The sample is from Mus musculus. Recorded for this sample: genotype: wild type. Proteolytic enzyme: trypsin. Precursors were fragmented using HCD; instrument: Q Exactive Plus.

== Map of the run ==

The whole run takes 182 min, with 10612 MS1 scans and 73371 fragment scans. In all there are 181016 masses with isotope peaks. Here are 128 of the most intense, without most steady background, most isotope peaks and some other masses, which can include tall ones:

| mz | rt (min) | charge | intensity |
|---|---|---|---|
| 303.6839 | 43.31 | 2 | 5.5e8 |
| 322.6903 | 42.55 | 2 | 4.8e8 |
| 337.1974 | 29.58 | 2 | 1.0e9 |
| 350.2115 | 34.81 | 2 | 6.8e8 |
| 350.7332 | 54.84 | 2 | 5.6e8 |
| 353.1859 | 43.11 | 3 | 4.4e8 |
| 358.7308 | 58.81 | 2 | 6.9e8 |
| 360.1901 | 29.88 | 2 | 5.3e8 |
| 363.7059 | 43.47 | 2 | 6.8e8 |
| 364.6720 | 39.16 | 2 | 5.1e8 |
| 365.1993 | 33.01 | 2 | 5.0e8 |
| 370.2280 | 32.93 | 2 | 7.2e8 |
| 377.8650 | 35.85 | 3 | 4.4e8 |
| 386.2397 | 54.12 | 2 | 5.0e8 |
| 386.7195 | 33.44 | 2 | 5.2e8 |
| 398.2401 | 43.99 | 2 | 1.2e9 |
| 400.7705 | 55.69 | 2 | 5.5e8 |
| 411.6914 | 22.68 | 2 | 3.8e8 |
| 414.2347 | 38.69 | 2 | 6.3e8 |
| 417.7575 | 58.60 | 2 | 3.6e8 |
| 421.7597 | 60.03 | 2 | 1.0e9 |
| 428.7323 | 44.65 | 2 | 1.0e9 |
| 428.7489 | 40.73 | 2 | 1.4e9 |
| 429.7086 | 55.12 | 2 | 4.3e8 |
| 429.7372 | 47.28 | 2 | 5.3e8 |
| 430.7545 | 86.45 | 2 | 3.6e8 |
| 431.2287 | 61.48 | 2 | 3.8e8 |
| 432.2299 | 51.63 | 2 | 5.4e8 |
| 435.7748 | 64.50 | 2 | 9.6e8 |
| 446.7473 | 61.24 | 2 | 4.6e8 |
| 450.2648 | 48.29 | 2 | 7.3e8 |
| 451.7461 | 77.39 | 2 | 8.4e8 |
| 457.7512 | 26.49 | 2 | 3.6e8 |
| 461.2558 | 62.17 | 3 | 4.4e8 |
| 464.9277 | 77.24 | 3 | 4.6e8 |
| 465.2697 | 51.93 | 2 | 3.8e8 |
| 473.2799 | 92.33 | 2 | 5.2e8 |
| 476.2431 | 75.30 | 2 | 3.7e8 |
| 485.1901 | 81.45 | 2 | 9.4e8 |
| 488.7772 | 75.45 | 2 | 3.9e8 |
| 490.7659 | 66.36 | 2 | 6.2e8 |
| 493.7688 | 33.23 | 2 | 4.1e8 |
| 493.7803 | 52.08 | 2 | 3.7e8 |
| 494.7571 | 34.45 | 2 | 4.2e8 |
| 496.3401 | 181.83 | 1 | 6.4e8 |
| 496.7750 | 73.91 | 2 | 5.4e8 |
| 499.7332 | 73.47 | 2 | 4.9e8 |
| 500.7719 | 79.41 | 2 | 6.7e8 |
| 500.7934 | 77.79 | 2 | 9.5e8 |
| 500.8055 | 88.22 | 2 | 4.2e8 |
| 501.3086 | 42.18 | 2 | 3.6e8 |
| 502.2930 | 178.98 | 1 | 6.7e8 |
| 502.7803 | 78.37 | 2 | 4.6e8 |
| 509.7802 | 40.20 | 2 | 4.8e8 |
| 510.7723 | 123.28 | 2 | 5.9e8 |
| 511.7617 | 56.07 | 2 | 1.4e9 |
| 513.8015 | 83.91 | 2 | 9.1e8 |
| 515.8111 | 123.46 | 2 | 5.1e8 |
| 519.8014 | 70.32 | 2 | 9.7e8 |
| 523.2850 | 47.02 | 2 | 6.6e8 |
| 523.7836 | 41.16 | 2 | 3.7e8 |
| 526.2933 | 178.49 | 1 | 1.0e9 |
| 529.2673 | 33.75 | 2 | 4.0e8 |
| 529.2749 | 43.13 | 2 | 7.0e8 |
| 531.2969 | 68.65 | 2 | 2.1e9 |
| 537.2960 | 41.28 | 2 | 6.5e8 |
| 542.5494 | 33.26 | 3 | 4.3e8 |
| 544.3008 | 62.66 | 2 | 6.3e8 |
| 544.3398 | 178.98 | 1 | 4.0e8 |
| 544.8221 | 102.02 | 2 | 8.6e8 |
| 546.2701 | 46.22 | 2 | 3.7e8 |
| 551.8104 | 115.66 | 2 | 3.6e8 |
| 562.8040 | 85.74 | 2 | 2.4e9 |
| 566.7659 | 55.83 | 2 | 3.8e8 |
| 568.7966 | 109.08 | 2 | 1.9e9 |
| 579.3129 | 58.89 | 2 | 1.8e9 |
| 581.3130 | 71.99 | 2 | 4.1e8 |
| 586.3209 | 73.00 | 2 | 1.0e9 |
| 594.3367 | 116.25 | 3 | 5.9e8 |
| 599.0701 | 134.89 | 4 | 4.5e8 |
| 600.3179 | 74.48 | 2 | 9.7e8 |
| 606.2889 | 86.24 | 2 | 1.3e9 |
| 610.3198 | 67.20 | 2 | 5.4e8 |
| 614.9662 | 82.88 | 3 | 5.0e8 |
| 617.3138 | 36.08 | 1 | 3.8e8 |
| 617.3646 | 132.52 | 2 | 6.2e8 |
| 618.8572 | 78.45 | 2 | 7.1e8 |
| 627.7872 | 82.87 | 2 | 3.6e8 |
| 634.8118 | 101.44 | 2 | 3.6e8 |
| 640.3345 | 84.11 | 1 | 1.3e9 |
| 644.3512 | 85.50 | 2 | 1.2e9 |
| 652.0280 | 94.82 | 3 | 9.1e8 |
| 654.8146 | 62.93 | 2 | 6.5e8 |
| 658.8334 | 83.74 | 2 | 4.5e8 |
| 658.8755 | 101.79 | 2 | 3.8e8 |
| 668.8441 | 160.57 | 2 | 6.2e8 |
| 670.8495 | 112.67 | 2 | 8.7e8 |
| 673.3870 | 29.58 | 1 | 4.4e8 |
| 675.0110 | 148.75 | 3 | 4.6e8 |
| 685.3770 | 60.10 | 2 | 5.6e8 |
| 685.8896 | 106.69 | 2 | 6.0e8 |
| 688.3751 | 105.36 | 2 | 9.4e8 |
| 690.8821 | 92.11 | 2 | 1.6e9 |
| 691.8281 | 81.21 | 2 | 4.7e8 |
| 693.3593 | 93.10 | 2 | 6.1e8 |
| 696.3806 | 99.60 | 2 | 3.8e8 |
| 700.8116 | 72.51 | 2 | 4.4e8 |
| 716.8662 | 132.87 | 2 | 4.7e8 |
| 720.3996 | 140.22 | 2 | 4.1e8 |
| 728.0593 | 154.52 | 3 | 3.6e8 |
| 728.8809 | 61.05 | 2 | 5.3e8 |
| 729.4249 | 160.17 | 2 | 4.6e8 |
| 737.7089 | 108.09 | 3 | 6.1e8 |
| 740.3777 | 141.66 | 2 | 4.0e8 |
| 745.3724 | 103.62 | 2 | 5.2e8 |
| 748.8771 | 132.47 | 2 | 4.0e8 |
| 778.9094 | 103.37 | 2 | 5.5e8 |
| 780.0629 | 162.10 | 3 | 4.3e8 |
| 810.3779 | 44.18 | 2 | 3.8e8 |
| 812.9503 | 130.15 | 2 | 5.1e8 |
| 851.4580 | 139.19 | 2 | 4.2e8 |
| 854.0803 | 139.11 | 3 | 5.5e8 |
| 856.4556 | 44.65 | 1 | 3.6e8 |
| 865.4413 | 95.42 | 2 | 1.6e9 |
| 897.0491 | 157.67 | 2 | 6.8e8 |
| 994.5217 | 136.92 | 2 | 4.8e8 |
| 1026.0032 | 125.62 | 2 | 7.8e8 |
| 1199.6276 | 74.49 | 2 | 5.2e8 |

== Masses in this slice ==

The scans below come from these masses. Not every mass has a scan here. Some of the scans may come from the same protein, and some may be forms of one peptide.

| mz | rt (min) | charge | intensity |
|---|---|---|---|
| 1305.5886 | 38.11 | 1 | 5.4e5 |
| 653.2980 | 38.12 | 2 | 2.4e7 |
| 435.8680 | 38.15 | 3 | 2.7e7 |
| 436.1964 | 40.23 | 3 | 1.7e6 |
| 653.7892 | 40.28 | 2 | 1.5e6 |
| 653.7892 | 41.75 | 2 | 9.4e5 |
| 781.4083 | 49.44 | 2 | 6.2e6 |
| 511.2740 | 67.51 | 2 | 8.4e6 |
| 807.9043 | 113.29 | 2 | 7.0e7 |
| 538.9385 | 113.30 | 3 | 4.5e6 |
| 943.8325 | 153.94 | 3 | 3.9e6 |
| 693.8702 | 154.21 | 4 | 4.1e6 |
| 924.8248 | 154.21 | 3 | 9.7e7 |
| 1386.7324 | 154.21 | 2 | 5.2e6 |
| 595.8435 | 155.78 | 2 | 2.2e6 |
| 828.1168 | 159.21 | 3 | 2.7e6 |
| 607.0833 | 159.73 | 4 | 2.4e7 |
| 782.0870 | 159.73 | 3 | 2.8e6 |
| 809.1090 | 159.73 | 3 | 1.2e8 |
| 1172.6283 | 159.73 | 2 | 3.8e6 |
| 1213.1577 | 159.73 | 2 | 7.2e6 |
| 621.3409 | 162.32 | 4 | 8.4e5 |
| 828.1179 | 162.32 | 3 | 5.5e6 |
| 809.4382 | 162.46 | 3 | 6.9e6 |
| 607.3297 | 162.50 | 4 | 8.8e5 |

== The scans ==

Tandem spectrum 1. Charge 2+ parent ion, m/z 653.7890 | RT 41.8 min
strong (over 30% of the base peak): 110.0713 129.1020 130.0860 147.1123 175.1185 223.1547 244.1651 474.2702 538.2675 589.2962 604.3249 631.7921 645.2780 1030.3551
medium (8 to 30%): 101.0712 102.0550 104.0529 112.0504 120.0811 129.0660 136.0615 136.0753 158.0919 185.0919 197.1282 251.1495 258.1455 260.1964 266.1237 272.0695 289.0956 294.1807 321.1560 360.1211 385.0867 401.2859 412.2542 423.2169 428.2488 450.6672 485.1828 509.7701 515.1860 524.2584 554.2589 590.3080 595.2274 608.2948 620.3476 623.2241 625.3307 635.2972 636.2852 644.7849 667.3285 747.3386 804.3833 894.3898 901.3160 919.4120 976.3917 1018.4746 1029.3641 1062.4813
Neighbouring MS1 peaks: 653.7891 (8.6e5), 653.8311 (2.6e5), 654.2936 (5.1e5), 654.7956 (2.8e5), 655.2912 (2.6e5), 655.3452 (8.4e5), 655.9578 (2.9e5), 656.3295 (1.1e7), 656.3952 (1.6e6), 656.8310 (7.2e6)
Assignments: 147.1123 -> y1; 260.1964 -> y2; 667.3285 -> y5; 804.3833 -> y6; 919.4120 -> y7; 1018.4746 -> y8; 289.0956 -> b2; 129.1020 -> y1-H2O; 130.0860 -> y1-NH3; 272.0695 -> b2-NH3; 485.1828 -> b4-H2O; 623.2241 -> b5-NH3; 901.3160 -> b7-NH3; 450.6672 -> b7-H2O++; 1029.3641 -> b8-H2O; 1030.3551 -> b8-NH3; 515.1860 -> b8-H2O++; 101.0712 -> a1; 644.7849 -> parent-H2O++; 645.2780 -> parent-NH3++; 102.0550 -> imm. E; 110.0713 -> imm. H; 136.0753 -> imm. Y
Interpretation: QC[+57.0215]VDHYN[+0.9840]EIK
Certainty: 0.90
From: NADH dehydrogenase [ubiquinone] 1 alpha subcomplex subunit 10, mitochondrial (Ndufa10, Q99LC3)

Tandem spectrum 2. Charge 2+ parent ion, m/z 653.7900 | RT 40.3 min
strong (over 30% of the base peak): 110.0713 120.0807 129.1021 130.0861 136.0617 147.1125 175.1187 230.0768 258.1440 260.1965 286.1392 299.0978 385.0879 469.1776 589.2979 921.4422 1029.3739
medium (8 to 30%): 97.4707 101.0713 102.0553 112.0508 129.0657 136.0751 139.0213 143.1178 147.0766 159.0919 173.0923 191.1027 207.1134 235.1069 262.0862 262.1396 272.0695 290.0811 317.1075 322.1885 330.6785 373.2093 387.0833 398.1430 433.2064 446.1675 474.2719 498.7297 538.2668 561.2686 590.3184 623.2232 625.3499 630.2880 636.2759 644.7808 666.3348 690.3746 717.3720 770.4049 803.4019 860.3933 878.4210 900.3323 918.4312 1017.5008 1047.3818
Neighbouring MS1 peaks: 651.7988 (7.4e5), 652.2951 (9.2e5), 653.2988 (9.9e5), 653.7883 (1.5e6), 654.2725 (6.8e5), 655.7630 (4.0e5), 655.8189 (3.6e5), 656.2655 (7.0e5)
Assignments: 147.1125 -> y1; 260.1965 -> y2; 803.4019 -> y6; 918.4312 -> y7; 1017.5008 -> y8; 290.0811 -> b2; 1047.3818 -> b8; 129.1021 -> y1-H2O; 130.0861 -> y1-NH3; 272.0695 -> b2-H2O; 623.2232 -> b5-H2O; 900.3323 -> b7-H2O; 1029.3739 -> b8-H2O; 102.0553 -> a1; 262.0862 -> a2; 644.7808 -> parent-H2O++; 110.0713 -> imm. H; 136.0751 -> imm. Y
Interpretation: Q[+0.9840]C[+57.0215]VDHYNEIK
Certainty: 0.99
From: NADH dehydrogenase [ubiquinone] 1 alpha subcomplex subunit 10, mitochondrial (Ndufa10, Q99LC3)

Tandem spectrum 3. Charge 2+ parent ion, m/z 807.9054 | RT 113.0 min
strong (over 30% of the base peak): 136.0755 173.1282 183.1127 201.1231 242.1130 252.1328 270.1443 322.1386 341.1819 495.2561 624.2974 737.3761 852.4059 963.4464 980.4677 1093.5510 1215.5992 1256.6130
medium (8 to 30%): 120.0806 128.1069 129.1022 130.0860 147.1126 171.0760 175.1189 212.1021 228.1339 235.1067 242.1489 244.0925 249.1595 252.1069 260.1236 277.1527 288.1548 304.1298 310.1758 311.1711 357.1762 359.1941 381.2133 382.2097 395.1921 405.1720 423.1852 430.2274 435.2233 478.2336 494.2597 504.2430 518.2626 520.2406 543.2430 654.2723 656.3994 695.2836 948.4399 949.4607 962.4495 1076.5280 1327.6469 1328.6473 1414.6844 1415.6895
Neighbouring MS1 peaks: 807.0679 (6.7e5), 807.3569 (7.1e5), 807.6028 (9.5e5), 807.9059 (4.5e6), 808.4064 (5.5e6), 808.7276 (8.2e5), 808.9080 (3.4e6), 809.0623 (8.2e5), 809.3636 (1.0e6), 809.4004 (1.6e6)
Assignments: 147.1126 -> y1; 310.1758 -> y2; 381.2133 -> y3; 495.2561 -> y4; 624.2974 -> y5; 737.3761 -> y6; 852.4059 -> y7; 980.4677 -> y8; 1093.5510 -> y9; 1256.6130 -> y10; 1327.6469 -> y11; 1414.6844 -> y12; 201.1231 -> b2; 288.1548 -> b3; 359.1941 -> b4; 129.1022 -> y1-H2O; 130.0860 -> y1-NH3; 478.2336 -> y4-NH3; 962.4495 -> y8-H2O; 963.4464 -> y8-NH3; 1076.5280 -> y9-NH3; 183.1127 -> b2-H2O; 270.1443 -> b3-H2O; 341.1819 -> b4-H2O; 504.2430 -> b5-H2O; 173.1282 -> a2; 235.1067 -> AY internal; 242.1130 -> TSA-H2O internal; 242.1489 -> LQ internal; 244.0925 -> QD internal; 249.1595 -> YL-CO internal; 260.1236 -> TSA internal; 277.1527 -> YL internal; 304.1298 -> SAY-H2O internal; 322.1386 -> SAY internal; 357.1762 -> LQD internal; 423.1852 -> TSAY internal; 435.2233 -> SAYL internal; 520.2406 -> YLQD internal; 136.0755 -> imm. Y; 1328.6473 -> y11 iso1; 1415.6895 -> y12 iso1
Interpretation: VTSAYLQDIENAYK
Certainty: 0.99
From: NADH dehydrogenase [ubiquinone] 1 alpha subcomplex subunit 10, mitochondrial (Ndufa10, Q99LC3)

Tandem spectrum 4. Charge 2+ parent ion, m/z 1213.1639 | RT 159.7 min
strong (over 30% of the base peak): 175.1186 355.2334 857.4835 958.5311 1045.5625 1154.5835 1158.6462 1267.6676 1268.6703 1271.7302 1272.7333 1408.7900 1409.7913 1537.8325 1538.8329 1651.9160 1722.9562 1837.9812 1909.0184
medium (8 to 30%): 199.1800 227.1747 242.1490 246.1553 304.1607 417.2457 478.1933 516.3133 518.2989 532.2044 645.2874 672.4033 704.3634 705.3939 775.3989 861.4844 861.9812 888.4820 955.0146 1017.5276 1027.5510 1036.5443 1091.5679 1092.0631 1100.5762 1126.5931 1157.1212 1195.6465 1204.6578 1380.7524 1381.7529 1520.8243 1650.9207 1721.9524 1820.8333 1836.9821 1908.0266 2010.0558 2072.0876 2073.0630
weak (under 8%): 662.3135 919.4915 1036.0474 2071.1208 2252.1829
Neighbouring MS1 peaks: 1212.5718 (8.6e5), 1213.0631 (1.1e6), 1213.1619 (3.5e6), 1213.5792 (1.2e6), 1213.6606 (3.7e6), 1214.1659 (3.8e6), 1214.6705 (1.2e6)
Assignments: 175.1186 -> y1; 304.1607 -> y2; 417.2457 -> y3; 516.3133 -> y4; 672.4033 -> y6; 857.4835 -> y8; 958.5311 -> y9; 1045.5625 -> y10; 1158.6462 -> y11; 1271.7302 -> y12; 1408.7900 -> y13; 1537.8325 -> y14; 1650.9207 -> y15; 1721.9524 -> y16; 861.4844 -> y16++; 1836.9821 -> y17; 1908.0266 -> y18; 1036.0474 -> y19++; 227.1747 -> b2; 355.2334 -> b3; 518.2989 -> b4; 704.3634 -> b6; 775.3989 -> b7; 888.4820 -> b8; 1017.5276 -> b9; 1154.5835 -> b10; 1267.6676 -> b11; 1380.7524 -> b12; 1027.5510 -> y10-H2O; 1091.5679 -> y20-NH3++; 199.1800 -> a2; 1126.5931 -> a10; 242.1490 -> LQ internal; 478.1933 -> QYAD internal; 861.9812 -> y16++ iso1; 1092.0631 -> y20-NH3++ iso1; 1268.6703 -> b11 iso1; 1272.7333 -> y12 iso1; 1381.7529 -> b12 iso1; 1409.7913 -> y13 iso1; 1538.8329 -> y14 iso1; 1651.9160 -> y15 iso1; 1722.9562 -> y16 iso1; 1837.9812 -> y17 iso1
Interpretation: LLQYADALEHLLSTGQGVVLER
Certainty: 0.99
From: NADH dehydrogenase [ubiquinone] 1 alpha subcomplex subunit 10, mitochondrial (Ndufa10, Q99LC3)

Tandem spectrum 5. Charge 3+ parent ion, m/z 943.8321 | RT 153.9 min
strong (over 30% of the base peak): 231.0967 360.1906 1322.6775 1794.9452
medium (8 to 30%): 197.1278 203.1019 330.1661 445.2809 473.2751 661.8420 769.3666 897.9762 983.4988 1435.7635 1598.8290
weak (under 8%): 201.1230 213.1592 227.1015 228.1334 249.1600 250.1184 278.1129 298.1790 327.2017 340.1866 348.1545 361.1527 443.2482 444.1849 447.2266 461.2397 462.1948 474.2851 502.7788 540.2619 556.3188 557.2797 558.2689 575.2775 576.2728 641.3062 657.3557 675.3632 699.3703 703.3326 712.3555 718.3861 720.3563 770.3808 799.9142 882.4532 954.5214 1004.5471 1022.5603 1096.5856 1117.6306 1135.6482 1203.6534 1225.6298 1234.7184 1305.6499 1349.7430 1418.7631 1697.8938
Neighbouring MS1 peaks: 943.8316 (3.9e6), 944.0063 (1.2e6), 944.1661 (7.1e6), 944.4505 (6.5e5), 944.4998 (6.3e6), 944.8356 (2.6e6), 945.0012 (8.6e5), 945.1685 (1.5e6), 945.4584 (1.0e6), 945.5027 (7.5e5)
Assignments: 447.2266 -> y4; 641.3062 -> y5; 712.3555 -> y6; 769.3666 -> y7; 882.4532 -> y8; 983.4988 -> y9; 1096.5856 -> y10; 1225.6298 -> y11; 1322.6775 -> y12; 661.8420 -> y12++; 1435.7635 -> y13; 718.3861 -> y13++; 1598.8290 -> y14; 799.9142 -> y14++; 1697.8938 -> y15; 1794.9452 -> y16; 897.9762 -> y16++; 954.5214 -> y17++; 231.0967 -> b2; 330.1661 -> b3; 443.2482 -> b4; 720.3563 -> b6; 1305.6499 -> y12-NH3; 540.2619 -> b5-NH3; 703.3326 -> b6-NH3; 203.1019 -> a2; 197.1278 -> PV internal; 213.1592 -> VL internal; 227.1015 -> PE internal; 228.1334 -> LN internal; 250.1184 -> NY-CO internal; 278.1129 -> NY internal; 327.2017 -> VLN internal; 340.1866 -> LPE internal; 360.1906 -> PVY internal; 473.2751 -> IPVY internal; 699.3703 -> PVYLPE internal
Interpretation: TEVLNYTTIPVYLPEITIGAH[+57.0215]QGSR
Certainty: 0.90
From: NADH dehydrogenase [ubiquinone] 1 alpha subcomplex subunit 10, mitochondrial (Ndufa10, Q99LC3)

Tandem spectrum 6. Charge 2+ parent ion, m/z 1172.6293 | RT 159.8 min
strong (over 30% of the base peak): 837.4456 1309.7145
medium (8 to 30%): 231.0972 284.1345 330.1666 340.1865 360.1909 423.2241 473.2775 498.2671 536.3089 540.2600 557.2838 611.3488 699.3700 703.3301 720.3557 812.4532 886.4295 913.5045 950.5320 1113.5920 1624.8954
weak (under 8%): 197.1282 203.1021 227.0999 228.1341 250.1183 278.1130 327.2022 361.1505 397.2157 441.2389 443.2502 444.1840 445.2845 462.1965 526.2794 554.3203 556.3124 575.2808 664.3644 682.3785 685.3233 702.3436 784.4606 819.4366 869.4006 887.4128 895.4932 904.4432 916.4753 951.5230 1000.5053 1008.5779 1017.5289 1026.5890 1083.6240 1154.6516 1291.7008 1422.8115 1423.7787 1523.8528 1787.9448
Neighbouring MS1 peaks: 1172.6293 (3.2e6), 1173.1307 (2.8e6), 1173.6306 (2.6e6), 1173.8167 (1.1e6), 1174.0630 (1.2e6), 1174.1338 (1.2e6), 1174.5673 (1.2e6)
Compared with scan 5, the neutral mass is about 485.23 Da lighter. Recurring here: that scan's b2, b3, b4 and b6. Moved by the same mass: that scan's y7 to 284.1345 (y3 here), y8 to 397.2157 (y4 here), y9 to 498.2671 (y5 here), y10 to 611.3488 (y6 here), y12 to 837.4456 (y8 here).
Assignments: 284.1345 -> y3; 397.2157 -> y4; 498.2671 -> y5; 611.3488 -> y6; 837.4456 -> y8; 950.5320 -> y9; 1113.5920 -> y10; 1309.7145 -> y12; 1422.8115 -> y13; 1523.8528 -> y14; 1624.8954 -> y15; 1787.9448 -> y16; 231.0972 -> b2; 330.1666 -> b3; 443.2502 -> b4; 557.2838 -> b5; 720.3557 -> b6; 819.4366 -> y8-H2O; 1291.7008 -> y12-H2O; 540.2600 -> b5-NH3; 702.3436 -> b6-H2O; 703.3301 -> b6-NH3; 904.4432 -> b8-H2O; 1017.5289 -> b9-H2O; 203.1021 -> a2; 197.1282 -> PV internal; 228.1341 -> LN internal; 250.1183 -> NY-CO internal; 278.1130 -> NY internal; 327.2022 -> VLN internal; 340.1865 -> LPE internal; 360.1909 -> PVY internal; 473.2775 -> IPVY internal; 554.3203 -> PEITI internal; 699.3700 -> PVYLPE internal
Interpretation: TEVLNYTTIPVYLPEITIGAH
Certainty: 0.99
From: NADH dehydrogenase [ubiquinone] 1 alpha subcomplex subunit 10, mitochondrial (Ndufa10, Q99LC3)

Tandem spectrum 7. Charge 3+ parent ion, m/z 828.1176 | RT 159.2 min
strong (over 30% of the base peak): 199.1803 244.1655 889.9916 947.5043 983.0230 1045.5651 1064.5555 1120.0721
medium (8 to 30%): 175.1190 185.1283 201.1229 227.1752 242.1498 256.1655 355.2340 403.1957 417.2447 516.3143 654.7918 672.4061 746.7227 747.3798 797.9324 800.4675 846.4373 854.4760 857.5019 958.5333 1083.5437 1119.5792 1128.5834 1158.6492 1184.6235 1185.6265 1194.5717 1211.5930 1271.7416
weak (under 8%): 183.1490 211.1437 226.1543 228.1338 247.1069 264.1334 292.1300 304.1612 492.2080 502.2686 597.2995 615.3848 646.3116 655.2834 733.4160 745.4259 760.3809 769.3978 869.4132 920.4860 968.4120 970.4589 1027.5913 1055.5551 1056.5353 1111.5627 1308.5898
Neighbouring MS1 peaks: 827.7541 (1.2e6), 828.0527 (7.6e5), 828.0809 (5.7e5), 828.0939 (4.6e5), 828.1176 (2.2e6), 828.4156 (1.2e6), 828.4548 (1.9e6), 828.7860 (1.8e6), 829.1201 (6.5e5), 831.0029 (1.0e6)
Compared with scan 4, this peptide measures about 57.02 Da heavier. The peaks in common include that scan's y2, y3, y4, y6, y9, y10, y11 and y12. Moved by the same mass, divided by the ion's charge: scan 4's y16++ to 889.9916, y19++ to 1064.5555.
Assignments: 175.1190 -> y1; 304.1612 -> y2; 417.2447 -> y3; 516.3143 -> y4; 615.3848 -> y5; 672.4061 -> y6; 800.4675 -> y7; 958.5333 -> y9; 1045.5651 -> y10; 1158.6492 -> y11; 1271.7416 -> y12; 733.4160 -> y13++; 797.9324 -> y14++; 854.4760 -> y15++; 889.9916 -> y16++; 947.5043 -> y17++; 983.0230 -> y18++; 1064.5555 -> y19++; 1128.5834 -> y20++; 227.1752 -> b2; 355.2340 -> b3; 1055.5551 -> y19-H2O++; 1119.5792 -> y20-H2O++; 1120.0721 -> y20-NH3++; 1194.5717 -> b10-NH3; 597.2995 -> b10-H2O++; 199.1803 -> a2; 185.1283 -> AL internal; 201.1229 -> LS internal; 242.1498 -> LQ internal; 256.1655 -> GVV internal; 264.1334 -> QY-CO internal; 292.1300 -> QY internal
Interpretation: LLQYADALEH[+57.0215]LLSTGQGVVLER
Certainty: 0.85
From: NADH dehydrogenase [ubiquinone] 1 alpha subcomplex subunit 10, mitochondrial (Ndufa10, Q99LC3)

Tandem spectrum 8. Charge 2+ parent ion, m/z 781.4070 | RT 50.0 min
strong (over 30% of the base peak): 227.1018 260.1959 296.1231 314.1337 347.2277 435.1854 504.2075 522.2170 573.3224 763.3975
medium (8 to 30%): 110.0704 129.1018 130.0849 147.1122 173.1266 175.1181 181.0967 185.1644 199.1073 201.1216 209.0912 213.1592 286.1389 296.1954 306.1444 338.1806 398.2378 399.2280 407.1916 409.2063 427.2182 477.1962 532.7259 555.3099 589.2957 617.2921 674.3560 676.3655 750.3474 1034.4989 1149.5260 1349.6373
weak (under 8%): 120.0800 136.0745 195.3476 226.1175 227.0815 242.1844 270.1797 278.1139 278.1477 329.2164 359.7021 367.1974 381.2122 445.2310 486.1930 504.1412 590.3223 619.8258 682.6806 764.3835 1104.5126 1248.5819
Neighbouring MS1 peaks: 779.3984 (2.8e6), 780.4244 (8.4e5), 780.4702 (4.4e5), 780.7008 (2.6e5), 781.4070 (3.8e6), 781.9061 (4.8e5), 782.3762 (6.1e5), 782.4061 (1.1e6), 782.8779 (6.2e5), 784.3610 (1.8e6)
Assignments: 147.1122 -> y1; 590.3223 -> y5; 750.3474 -> y6; 1034.4989 -> y9; 1149.5260 -> y10; 1248.5819 -> y11; 1349.6373 -> y12; 213.1592 -> b2; 129.1018 -> y1-H2O; 130.0849 -> y1-NH3; 296.1954 -> b3-H2O; 185.1644 -> a2
Interpretation: VITVDGNIC[+57.0215]SGK[+57.0215]NK
Certainty: 0.35
From: NADH dehydrogenase [ubiquinone] 1 alpha subcomplex subunit 10, mitochondrial (Ndufa10, Q99LC3), if the peptide is right

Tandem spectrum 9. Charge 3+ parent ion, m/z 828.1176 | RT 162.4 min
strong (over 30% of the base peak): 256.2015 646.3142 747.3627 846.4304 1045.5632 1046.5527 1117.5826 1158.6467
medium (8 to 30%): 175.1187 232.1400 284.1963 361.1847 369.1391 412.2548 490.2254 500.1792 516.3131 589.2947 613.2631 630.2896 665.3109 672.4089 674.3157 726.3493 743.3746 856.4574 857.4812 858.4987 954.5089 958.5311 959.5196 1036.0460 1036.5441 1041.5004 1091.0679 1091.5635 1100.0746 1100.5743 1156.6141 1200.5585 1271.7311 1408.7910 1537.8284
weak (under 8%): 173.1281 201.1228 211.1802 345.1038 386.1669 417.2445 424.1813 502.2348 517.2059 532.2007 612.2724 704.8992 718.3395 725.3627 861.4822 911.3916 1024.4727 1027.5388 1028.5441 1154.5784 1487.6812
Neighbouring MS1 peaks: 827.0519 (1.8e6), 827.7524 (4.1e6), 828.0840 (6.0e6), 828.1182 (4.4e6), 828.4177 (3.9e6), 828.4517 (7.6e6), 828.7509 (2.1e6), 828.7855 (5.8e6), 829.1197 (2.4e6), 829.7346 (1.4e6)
Same precursor as scan 7, but 3 min later. A modification may sit on another residue here, which would move the fragments between the two sites. Recurring here: scan 7's y1, y3, y4, y6, y9, y10, y11 and y12.
Assignments: 175.1187 -> y1; 417.2445 -> y3; 516.3131 -> y4; 672.4089 -> y6; 857.4812 -> y8; 958.5311 -> y9; 1045.5632 -> y10; 1158.6467 -> y11; 1271.7311 -> y12; 1408.7910 -> y13; 704.8992 -> y13++; 1537.8284 -> y14; 861.4822 -> y16++; 954.5089 -> y18++; 1036.0460 -> y19++; 1100.0746 -> y20++; 1156.6141 -> y21++; 284.1963 -> b2; 412.2548 -> b3; 1028.5441 -> y10-NH3; 1091.0679 -> y20-H2O++; 1091.5635 -> y20-NH3++; 743.3746 -> b6-H2O; 256.2015 -> a2; 173.1281 -> LS-CO internal; 201.1228 -> LS internal; 1036.5441 -> y19++ iso1; 1100.5743 -> y20++ iso1
Interpretation: [+57.0215]-LLQYADALEHLLSTGQGVVLER
Certainty: 0.75
From: NADH dehydrogenase [ubiquinone] 1 alpha subcomplex subunit 10, mitochondrial (Ndufa10, Q99LC3), if the peptide is right

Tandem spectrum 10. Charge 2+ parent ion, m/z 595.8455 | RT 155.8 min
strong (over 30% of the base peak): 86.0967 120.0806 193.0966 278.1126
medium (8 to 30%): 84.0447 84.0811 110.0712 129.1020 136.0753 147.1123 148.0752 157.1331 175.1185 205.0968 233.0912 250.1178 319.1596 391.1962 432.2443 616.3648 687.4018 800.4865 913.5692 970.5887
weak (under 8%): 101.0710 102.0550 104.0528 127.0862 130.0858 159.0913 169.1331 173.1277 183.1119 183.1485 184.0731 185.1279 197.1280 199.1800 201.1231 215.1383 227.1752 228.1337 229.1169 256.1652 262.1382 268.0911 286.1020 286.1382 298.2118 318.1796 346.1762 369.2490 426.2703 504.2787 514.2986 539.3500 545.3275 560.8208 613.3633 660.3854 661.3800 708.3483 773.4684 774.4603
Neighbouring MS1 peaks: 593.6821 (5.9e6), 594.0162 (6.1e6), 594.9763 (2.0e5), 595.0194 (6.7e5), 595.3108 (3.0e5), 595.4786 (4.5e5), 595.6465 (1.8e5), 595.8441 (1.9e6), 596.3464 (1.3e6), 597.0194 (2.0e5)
Assignments: 147.1123 -> y1; 262.1382 -> y2; 319.1596 -> y3; 432.2443 -> y4; 545.3275 -> y5; 616.3648 -> y6; 687.4018 -> y7; 800.4865 -> y8; 913.5692 -> y9; 970.5887 -> y10; 278.1126 -> b2; 391.1962 -> b3; 504.2787 -> b4; 129.1020 -> y1-H2O; 130.0858 -> y1-NH3; 193.0966 -> a1; 250.1178 -> a2; 157.1331 -> LA-CO internal; 185.1279 -> LA internal; 199.1800 -> LL-CO internal; 227.1752 -> LL internal; 256.1652 -> LAA internal; 286.1382 -> LGD internal; 298.2118 -> LLA internal; 369.2490 -> LLAA internal; 84.0811 -> imm. K-NH3; 86.0967 -> imm. L/I; 136.0753 -> imm. Y
Interpretation: [+57.0215]-YGLLAAILGDK
Certainty: 0.85
From: NADH dehydrogenase [ubiquinone] 1 alpha subcomplex subunit 10, mitochondrial (Ndufa10, Q99LC3)

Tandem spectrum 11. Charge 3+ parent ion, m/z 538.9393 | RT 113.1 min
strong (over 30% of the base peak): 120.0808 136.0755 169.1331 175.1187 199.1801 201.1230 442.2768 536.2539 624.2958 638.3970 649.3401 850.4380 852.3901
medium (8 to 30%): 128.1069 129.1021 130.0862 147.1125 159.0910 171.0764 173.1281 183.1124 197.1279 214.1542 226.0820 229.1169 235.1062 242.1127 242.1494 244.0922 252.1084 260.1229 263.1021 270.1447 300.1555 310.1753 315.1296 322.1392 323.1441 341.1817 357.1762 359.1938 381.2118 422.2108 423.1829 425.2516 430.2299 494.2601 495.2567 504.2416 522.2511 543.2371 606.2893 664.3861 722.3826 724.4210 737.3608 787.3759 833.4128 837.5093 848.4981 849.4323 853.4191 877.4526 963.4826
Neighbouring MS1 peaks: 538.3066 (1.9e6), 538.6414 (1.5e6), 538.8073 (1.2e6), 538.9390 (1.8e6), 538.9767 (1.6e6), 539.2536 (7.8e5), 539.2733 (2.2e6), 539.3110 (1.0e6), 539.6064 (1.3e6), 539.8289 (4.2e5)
The same neutral mass as scan 3, at another charge and at about the same time. The peaks in common include that scan's b2, b4, y1, y2, y3, y4 and y5.
Assignments: 147.1125 -> y1; 310.1753 -> y2; 381.2118 -> y3; 495.2567 -> y4; 624.2958 -> y5; 201.1230 -> b2; 359.1938 -> b4; 522.2511 -> b5; 129.1021 -> y1-H2O; 130.0862 -> y1-NH3; 606.2893 -> y5-H2O; 183.1124 -> b2-H2O; 270.1447 -> b3-H2O; 341.1817 -> b4-H2O; 504.2416 -> b5-H2O; 173.1281 -> a2; 494.2601 -> a5; 242.1127 -> TSA-H2O internal; 260.1229 -> TSA internal; 315.1296 -> ENA internal; 322.1392 -> SAY internal; 357.1762 -> LQD internal; 136.0755 -> imm. Y
Interpretation: VTSAYLQDIENAYK
Certainty: 0.99
From: NADH dehydrogenase [ubiquinone] 1 alpha subcomplex subunit 10, mitochondrial (Ndufa10, Q99LC3)

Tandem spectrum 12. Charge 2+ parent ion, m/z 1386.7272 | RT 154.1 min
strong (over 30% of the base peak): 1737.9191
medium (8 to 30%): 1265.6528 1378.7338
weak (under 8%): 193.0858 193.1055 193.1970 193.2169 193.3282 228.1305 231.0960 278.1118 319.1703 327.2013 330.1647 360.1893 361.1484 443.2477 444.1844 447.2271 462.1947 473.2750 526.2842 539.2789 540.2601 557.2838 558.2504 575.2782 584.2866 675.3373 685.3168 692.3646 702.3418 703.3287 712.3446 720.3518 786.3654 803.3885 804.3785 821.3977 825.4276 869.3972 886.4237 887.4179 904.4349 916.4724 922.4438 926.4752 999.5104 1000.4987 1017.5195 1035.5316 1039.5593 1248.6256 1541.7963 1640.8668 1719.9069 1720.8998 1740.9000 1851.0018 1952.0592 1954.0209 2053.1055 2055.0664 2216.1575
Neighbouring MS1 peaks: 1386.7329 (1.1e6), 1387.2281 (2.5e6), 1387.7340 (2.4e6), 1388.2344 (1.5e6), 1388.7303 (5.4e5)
Against scan 5, the neutral mass is about 57.03 Da lighter. Shared peaks include that scan's b2, b3, b4, b6 and y4. Moved by the same mass: that scan's y7 to 712.3446, y8 to 825.4276, y9 to 926.4752, y10 to 1039.5593, y12 to 1265.6528.
Assignments: 319.1703 -> y3; 447.2271 -> y4; 584.2866 -> y5; 712.3446 -> y7; 825.4276 -> y8; 926.4752 -> y9; 1039.5593 -> y10; 1265.6528 -> y12; 1378.7338 -> y13; 1541.7963 -> y14; 1640.8668 -> y15; 1737.9191 -> y16; 1851.0018 -> y17; 1952.0592 -> y18; 2053.1055 -> y19; 2216.1575 -> y20; 231.0960 -> b2; 330.1647 -> b3; 443.2477 -> b4; 720.3518 -> b6; 821.3977 -> b7; 922.4438 -> b8; 1035.5316 -> b9; 1248.6256 -> y12-NH3; 1719.9069 -> y16-H2O; 1720.8998 -> y16-NH3; 539.2789 -> b5-H2O; 540.2601 -> b5-NH3; 702.3418 -> b6-H2O; 703.3287 -> b6-NH3; 803.3885 -> b7-H2O; 804.3785 -> b7-NH3; 904.4349 -> b8-H2O; 1017.5195 -> b9-H2O; 278.1118 -> NY internal; 327.2013 -> VLN internal; 360.1893 -> PVY internal; 473.2750 -> IPVY internal
Interpretation: TEVLNYTTIPVYLPEITIGAHQGSR
Certainty: 0.99
From: NADH dehydrogenase [ubiquinone] 1 alpha subcomplex subunit 10, mitochondrial (Ndufa10, Q99LC3)

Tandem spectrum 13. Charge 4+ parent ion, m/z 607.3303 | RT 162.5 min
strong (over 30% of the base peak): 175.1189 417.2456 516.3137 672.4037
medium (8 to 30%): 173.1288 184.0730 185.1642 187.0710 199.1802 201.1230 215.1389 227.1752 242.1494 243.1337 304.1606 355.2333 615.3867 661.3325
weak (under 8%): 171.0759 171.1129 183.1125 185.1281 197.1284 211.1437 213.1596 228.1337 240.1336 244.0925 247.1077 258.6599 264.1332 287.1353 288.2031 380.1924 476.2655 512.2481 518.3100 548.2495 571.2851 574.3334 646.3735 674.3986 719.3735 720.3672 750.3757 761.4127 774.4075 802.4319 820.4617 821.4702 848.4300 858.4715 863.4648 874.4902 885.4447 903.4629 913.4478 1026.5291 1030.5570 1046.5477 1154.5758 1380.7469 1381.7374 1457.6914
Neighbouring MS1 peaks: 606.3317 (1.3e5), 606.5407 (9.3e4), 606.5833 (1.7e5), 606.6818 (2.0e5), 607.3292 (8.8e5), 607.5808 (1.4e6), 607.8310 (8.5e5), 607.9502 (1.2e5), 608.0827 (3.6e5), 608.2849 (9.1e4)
Compared with scan 4, this peptide measures about 0.98 Da heavier. The peaks in common include that scan's b3, b10, b12, y1, y2, y3, y4 and y6. Shifted by that mass: scan 4's y8 to 858.4715, y10 to 1046.5477.
Assignments: 175.1189 -> y1; 304.1606 -> y2; 417.2456 -> y3; 516.3137 -> y4; 258.6599 -> y4++; 615.3867 -> y5; 672.4037 -> y6; 858.4715 -> y8; 1046.5477 -> y10; 227.1752 -> b2; 355.2333 -> b3; 1154.5758 -> b10; 1380.7469 -> b12; 287.1353 -> y2-NH3; 199.1802 -> a2; 173.1288 -> LS-CO internal; 183.1125 -> LS-H2O internal; 185.1281 -> AL internal; 185.1642 -> VL-CO internal; 187.0710 -> AD internal; 201.1230 -> LS internal; 213.1596 -> VL internal; 215.1389 -> LE-CO internal; 242.1494 -> LQ internal; 243.1337 -> LE internal; 244.0925 -> GQ[+0.9840]G internal; 380.1924 -> LEH internal
Interpretation: LLQYADALEHLLSTGQ[+0.9840]GVVLER
Certainty: 0.95
From: NADH dehydrogenase [ubiquinone] 1 alpha subcomplex subunit 10, mitochondrial (Ndufa10, Q99LC3)

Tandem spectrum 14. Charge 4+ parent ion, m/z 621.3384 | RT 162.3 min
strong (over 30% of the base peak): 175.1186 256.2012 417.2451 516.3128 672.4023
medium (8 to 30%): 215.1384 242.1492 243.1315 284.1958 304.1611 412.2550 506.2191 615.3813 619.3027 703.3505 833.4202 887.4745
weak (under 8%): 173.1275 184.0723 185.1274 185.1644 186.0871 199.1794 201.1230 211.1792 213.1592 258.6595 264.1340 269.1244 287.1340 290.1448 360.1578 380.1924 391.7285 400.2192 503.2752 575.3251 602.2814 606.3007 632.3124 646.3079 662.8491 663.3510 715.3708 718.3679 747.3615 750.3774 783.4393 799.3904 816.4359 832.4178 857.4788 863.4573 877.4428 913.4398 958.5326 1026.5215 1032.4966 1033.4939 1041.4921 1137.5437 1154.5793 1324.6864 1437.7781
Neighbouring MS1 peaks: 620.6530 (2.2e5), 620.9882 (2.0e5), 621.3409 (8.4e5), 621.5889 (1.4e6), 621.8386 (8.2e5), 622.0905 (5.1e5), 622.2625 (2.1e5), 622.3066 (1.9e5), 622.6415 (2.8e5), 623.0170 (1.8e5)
Same neutral mass as scan 7, in a different charge state, but 3 min later. A modification may sit on another residue here, which would move the fragments between the two sites. The peaks in common include that scan's y1, y2, y3, y4, y5, y6 and y9.
Assignments: 175.1186 -> y1; 304.1611 -> y2; 417.2451 -> y3; 516.3128 -> y4; 258.6595 -> y4++; 615.3813 -> y5; 672.4023 -> y6; 857.4788 -> y8; 958.5326 -> y9; 284.1958 -> b2; 412.2550 -> b3; 832.4178 -> b7; 606.3007 -> b10++; 1324.6864 -> b11; 662.8491 -> b11++; 1437.7781 -> b12; 287.1340 -> y2-NH3; 400.2192 -> y3-NH3; 783.4393 -> y7-NH3; 391.7285 -> y7-H2O++; 833.4202 -> b15-NH3++; 256.2012 -> a2; 173.1275 -> LS-CO internal; 185.1274 -> AL internal; 185.1644 -> VL-CO internal; 186.0871 -> GQ internal; 201.1230 -> LS internal; 213.1592 -> VL internal; 215.1384 -> LE-CO internal; 242.1492 -> LQ internal; 243.1315 -> LE internal; 380.1924 -> LEH internal; 663.3510 -> b11++ iso1
Interpretation: [+57.0215]-LLQYADALEHLLSTGQGVVLER
Certainty: 0.75
From: NADH dehydrogenase [ubiquinone] 1 alpha subcomplex subunit 10, mitochondrial (Ndufa10, Q99LC3), if the peptide is right

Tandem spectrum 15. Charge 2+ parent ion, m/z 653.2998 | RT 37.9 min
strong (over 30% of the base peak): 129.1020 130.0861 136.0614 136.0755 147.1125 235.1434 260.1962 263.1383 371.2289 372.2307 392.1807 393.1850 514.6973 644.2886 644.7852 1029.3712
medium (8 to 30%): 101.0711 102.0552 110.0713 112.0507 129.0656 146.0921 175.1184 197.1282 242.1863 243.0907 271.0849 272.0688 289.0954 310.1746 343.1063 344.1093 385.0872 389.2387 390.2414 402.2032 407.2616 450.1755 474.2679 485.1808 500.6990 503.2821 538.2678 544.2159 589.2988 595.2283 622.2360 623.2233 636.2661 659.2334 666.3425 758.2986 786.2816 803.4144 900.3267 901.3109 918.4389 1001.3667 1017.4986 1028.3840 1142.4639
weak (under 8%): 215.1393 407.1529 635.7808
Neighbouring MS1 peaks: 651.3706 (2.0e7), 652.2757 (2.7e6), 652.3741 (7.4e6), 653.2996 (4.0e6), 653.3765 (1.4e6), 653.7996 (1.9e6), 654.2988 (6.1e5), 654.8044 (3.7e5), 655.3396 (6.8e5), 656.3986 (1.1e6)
Relative to scan 1, this peptide measures about 0.98 Da lighter. Shared peaks include scan 1's b2, y1 and y2. Shifted by that mass: scan 1's y5 to 666.3425, y7 to 918.4389, y8 to 1017.4986.
Assignments: 147.1125 -> y1; 260.1962 -> y2; 389.2387 -> y3; 503.2821 -> y4; 666.3425 -> y5; 402.2032 -> y6++; 918.4389 -> y7; 1017.4986 -> y8; 289.0954 -> b2; 129.1020 -> y1-H2O; 130.0861 -> y1-NH3; 242.1863 -> y2-H2O; 371.2289 -> y3-H2O; 271.0849 -> b2-H2O; 272.0688 -> b2-NH3; 485.1808 -> b4-H2O; 622.2360 -> b5-H2O; 623.2233 -> b5-NH3; 786.2816 -> b6-NH3; 900.3267 -> b7-NH3; 450.1755 -> b7-H2O++; 1028.3840 -> b8-H2O; 1029.3712 -> b8-NH3; 514.6973 -> b8-H2O++; 1142.4639 -> b9-NH3; 101.0711 -> a1; 644.2886 -> parent-H2O++; 644.7852 -> parent-NH3++; 407.1529 -> YNE internal; 544.2159 -> HYNE internal; 102.0552 -> imm. E; 110.0713 -> imm. H; 136.0755 -> imm. Y
Interpretation: QC[+57.0215]VDHYNEIK
Certainty: 0.99
From: NADH dehydrogenase [ubiquinone] 1 alpha subcomplex subunit 10, mitochondrial (Ndufa10, Q99LC3)

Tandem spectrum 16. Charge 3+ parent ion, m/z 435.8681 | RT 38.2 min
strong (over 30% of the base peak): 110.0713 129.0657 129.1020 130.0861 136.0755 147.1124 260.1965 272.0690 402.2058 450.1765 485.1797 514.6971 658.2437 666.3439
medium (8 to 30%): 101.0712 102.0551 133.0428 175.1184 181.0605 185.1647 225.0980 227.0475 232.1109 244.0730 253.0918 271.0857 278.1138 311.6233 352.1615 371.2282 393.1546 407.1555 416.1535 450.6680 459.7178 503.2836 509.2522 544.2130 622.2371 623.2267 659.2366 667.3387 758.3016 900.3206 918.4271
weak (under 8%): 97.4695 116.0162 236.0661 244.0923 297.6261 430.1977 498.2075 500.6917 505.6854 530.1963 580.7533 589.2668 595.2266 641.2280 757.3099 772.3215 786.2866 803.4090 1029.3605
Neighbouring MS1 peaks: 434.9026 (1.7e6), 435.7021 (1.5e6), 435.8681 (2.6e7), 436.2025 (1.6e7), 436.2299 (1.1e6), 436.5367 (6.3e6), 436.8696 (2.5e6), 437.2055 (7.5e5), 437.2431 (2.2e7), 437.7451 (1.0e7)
Same neutral mass as scan 15, at another charge and at about the same time. The peaks in common include scan 15's y1, y2, y4, y5, y6++ and y7.
Assignments: 147.1124 -> y1; 260.1965 -> y2; 503.2836 -> y4; 666.3439 -> y5; 803.4090 -> y6; 402.2058 -> y6++; 918.4271 -> y7; 459.7178 -> y7++; 509.2522 -> y8++; 589.2668 -> y9++; 129.1020 -> y1-H2O; 130.0861 -> y1-NH3; 371.2282 -> y3-H2O; 580.7533 -> y9-NH3++; 271.0857 -> b2-H2O; 272.0690 -> b2-NH3; 485.1797 -> b4-H2O; 622.2371 -> b5-H2O; 623.2267 -> b5-NH3; 311.6233 -> b5-H2O++; 786.2866 -> b6-NH3; 393.1546 -> b6-H2O++; 900.3206 -> b7-NH3; 450.1765 -> b7-H2O++; 450.6680 -> b7-NH3++; 514.6971 -> b8-H2O++; 101.0712 -> a1; 225.0980 -> DH-CO internal; 244.0923 -> NE internal; 253.0918 -> DH internal; 278.1138 -> YN internal; 352.1615 -> VDH internal; 407.1555 -> YNE internal; 416.1535 -> DHY internal; 530.1963 -> DHYN internal; 544.2130 -> HYNE internal; 102.0551 -> imm. E; 110.0713 -> imm. H; 133.0428 -> imm. C(cam); 136.0755 -> imm. Y
Interpretation: QC[+57.0215]VDHYNEIK
Certainty: 0.99
From: NADH dehydrogenase [ubiquinone] 1 alpha subcomplex subunit 10, mitochondrial (Ndufa10, Q99LC3)

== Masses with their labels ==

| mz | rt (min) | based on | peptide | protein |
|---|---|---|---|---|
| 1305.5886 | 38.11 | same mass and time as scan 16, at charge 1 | QC[+57.0215]VDHYNEIK | Ndufa10 |
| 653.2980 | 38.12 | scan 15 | QC[+57.0215]VDHYNEIK | Ndufa10 |
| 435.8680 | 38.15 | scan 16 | QC[+57.0215]VDHYNEIK | Ndufa10 |
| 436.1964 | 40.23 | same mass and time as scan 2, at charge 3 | Q[+0.9840]C[+57.0215]VDHYNEIK | Ndufa10 |
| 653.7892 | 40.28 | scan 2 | Q[+0.9840]C[+57.0215]VDHYNEIK | Ndufa10 |
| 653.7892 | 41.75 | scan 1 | QC[+57.0215]VDHYN[+0.9840]EIK | Ndufa10 |
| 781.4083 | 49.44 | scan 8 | VITVDGNIC[+57.0215]SGK[+57.0215]NK (only a guess) | Ndufa10, if the peptide is right |
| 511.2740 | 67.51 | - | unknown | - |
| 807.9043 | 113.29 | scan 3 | VTSAYLQDIENAYK | Ndufa10 |
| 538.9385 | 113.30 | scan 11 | VTSAYLQDIENAYK | Ndufa10 |
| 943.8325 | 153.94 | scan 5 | TEVLNYTTIPVYLPEITIGAH[+57.0215]QGSR | Ndufa10 |
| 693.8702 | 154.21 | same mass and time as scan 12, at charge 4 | TEVLNYTTIPVYLPEITIGAHQGSR | Ndufa10 |
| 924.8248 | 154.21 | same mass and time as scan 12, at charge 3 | TEVLNYTTIPVYLPEITIGAHQGSR | Ndufa10 |
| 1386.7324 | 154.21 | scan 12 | TEVLNYTTIPVYLPEITIGAHQGSR | Ndufa10 |
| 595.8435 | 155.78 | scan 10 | [+57.0215]-YGLLAAILGDK | Ndufa10 |
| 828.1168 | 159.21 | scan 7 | LLQYADALEH[+57.0215]LLSTGQGVVLER | Ndufa10 |
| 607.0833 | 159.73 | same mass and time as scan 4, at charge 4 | LLQYADALEHLLSTGQGVVLER | Ndufa10 |
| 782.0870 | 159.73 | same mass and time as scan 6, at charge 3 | TEVLNYTTIPVYLPEITIGAH | Ndufa10 |
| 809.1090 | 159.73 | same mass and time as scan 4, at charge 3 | LLQYADALEHLLSTGQGVVLER | Ndufa10 |
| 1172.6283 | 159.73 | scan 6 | TEVLNYTTIPVYLPEITIGAH | Ndufa10 |
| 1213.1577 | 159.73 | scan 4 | LLQYADALEHLLSTGQGVVLER | Ndufa10 |
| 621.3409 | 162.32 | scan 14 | [+57.0215]-LLQYADALEHLLSTGQGVVLER (uncertain) | Ndufa10, if the peptide is right |
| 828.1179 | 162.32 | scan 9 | [+57.0215]-LLQYADALEHLLSTGQGVVLER (uncertain) | Ndufa10, if the peptide is right |
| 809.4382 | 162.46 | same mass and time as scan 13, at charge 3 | LLQYADALEHLLSTGQ[+0.9840]GVVLER | Ndufa10 |
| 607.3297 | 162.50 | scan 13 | LLQYADALEHLLSTGQ[+0.9840]GVVLER | Ndufa10 |

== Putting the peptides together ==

- Scans 1, 2, 3, 4, 5, 6, 7, 10, 11, 12, 13, 15 and 16: 6 peptides of NADH dehydrogenase [ubiquinone] 1 alpha subcomplex subunit 10, mitochondrial (Ndufa10, Q99LC3). These scans cover residues 38-48, 140-161, 182-191, 229-242 and 302-326 of its 355 residues. Scans 8, 9 and 14 may belong here too.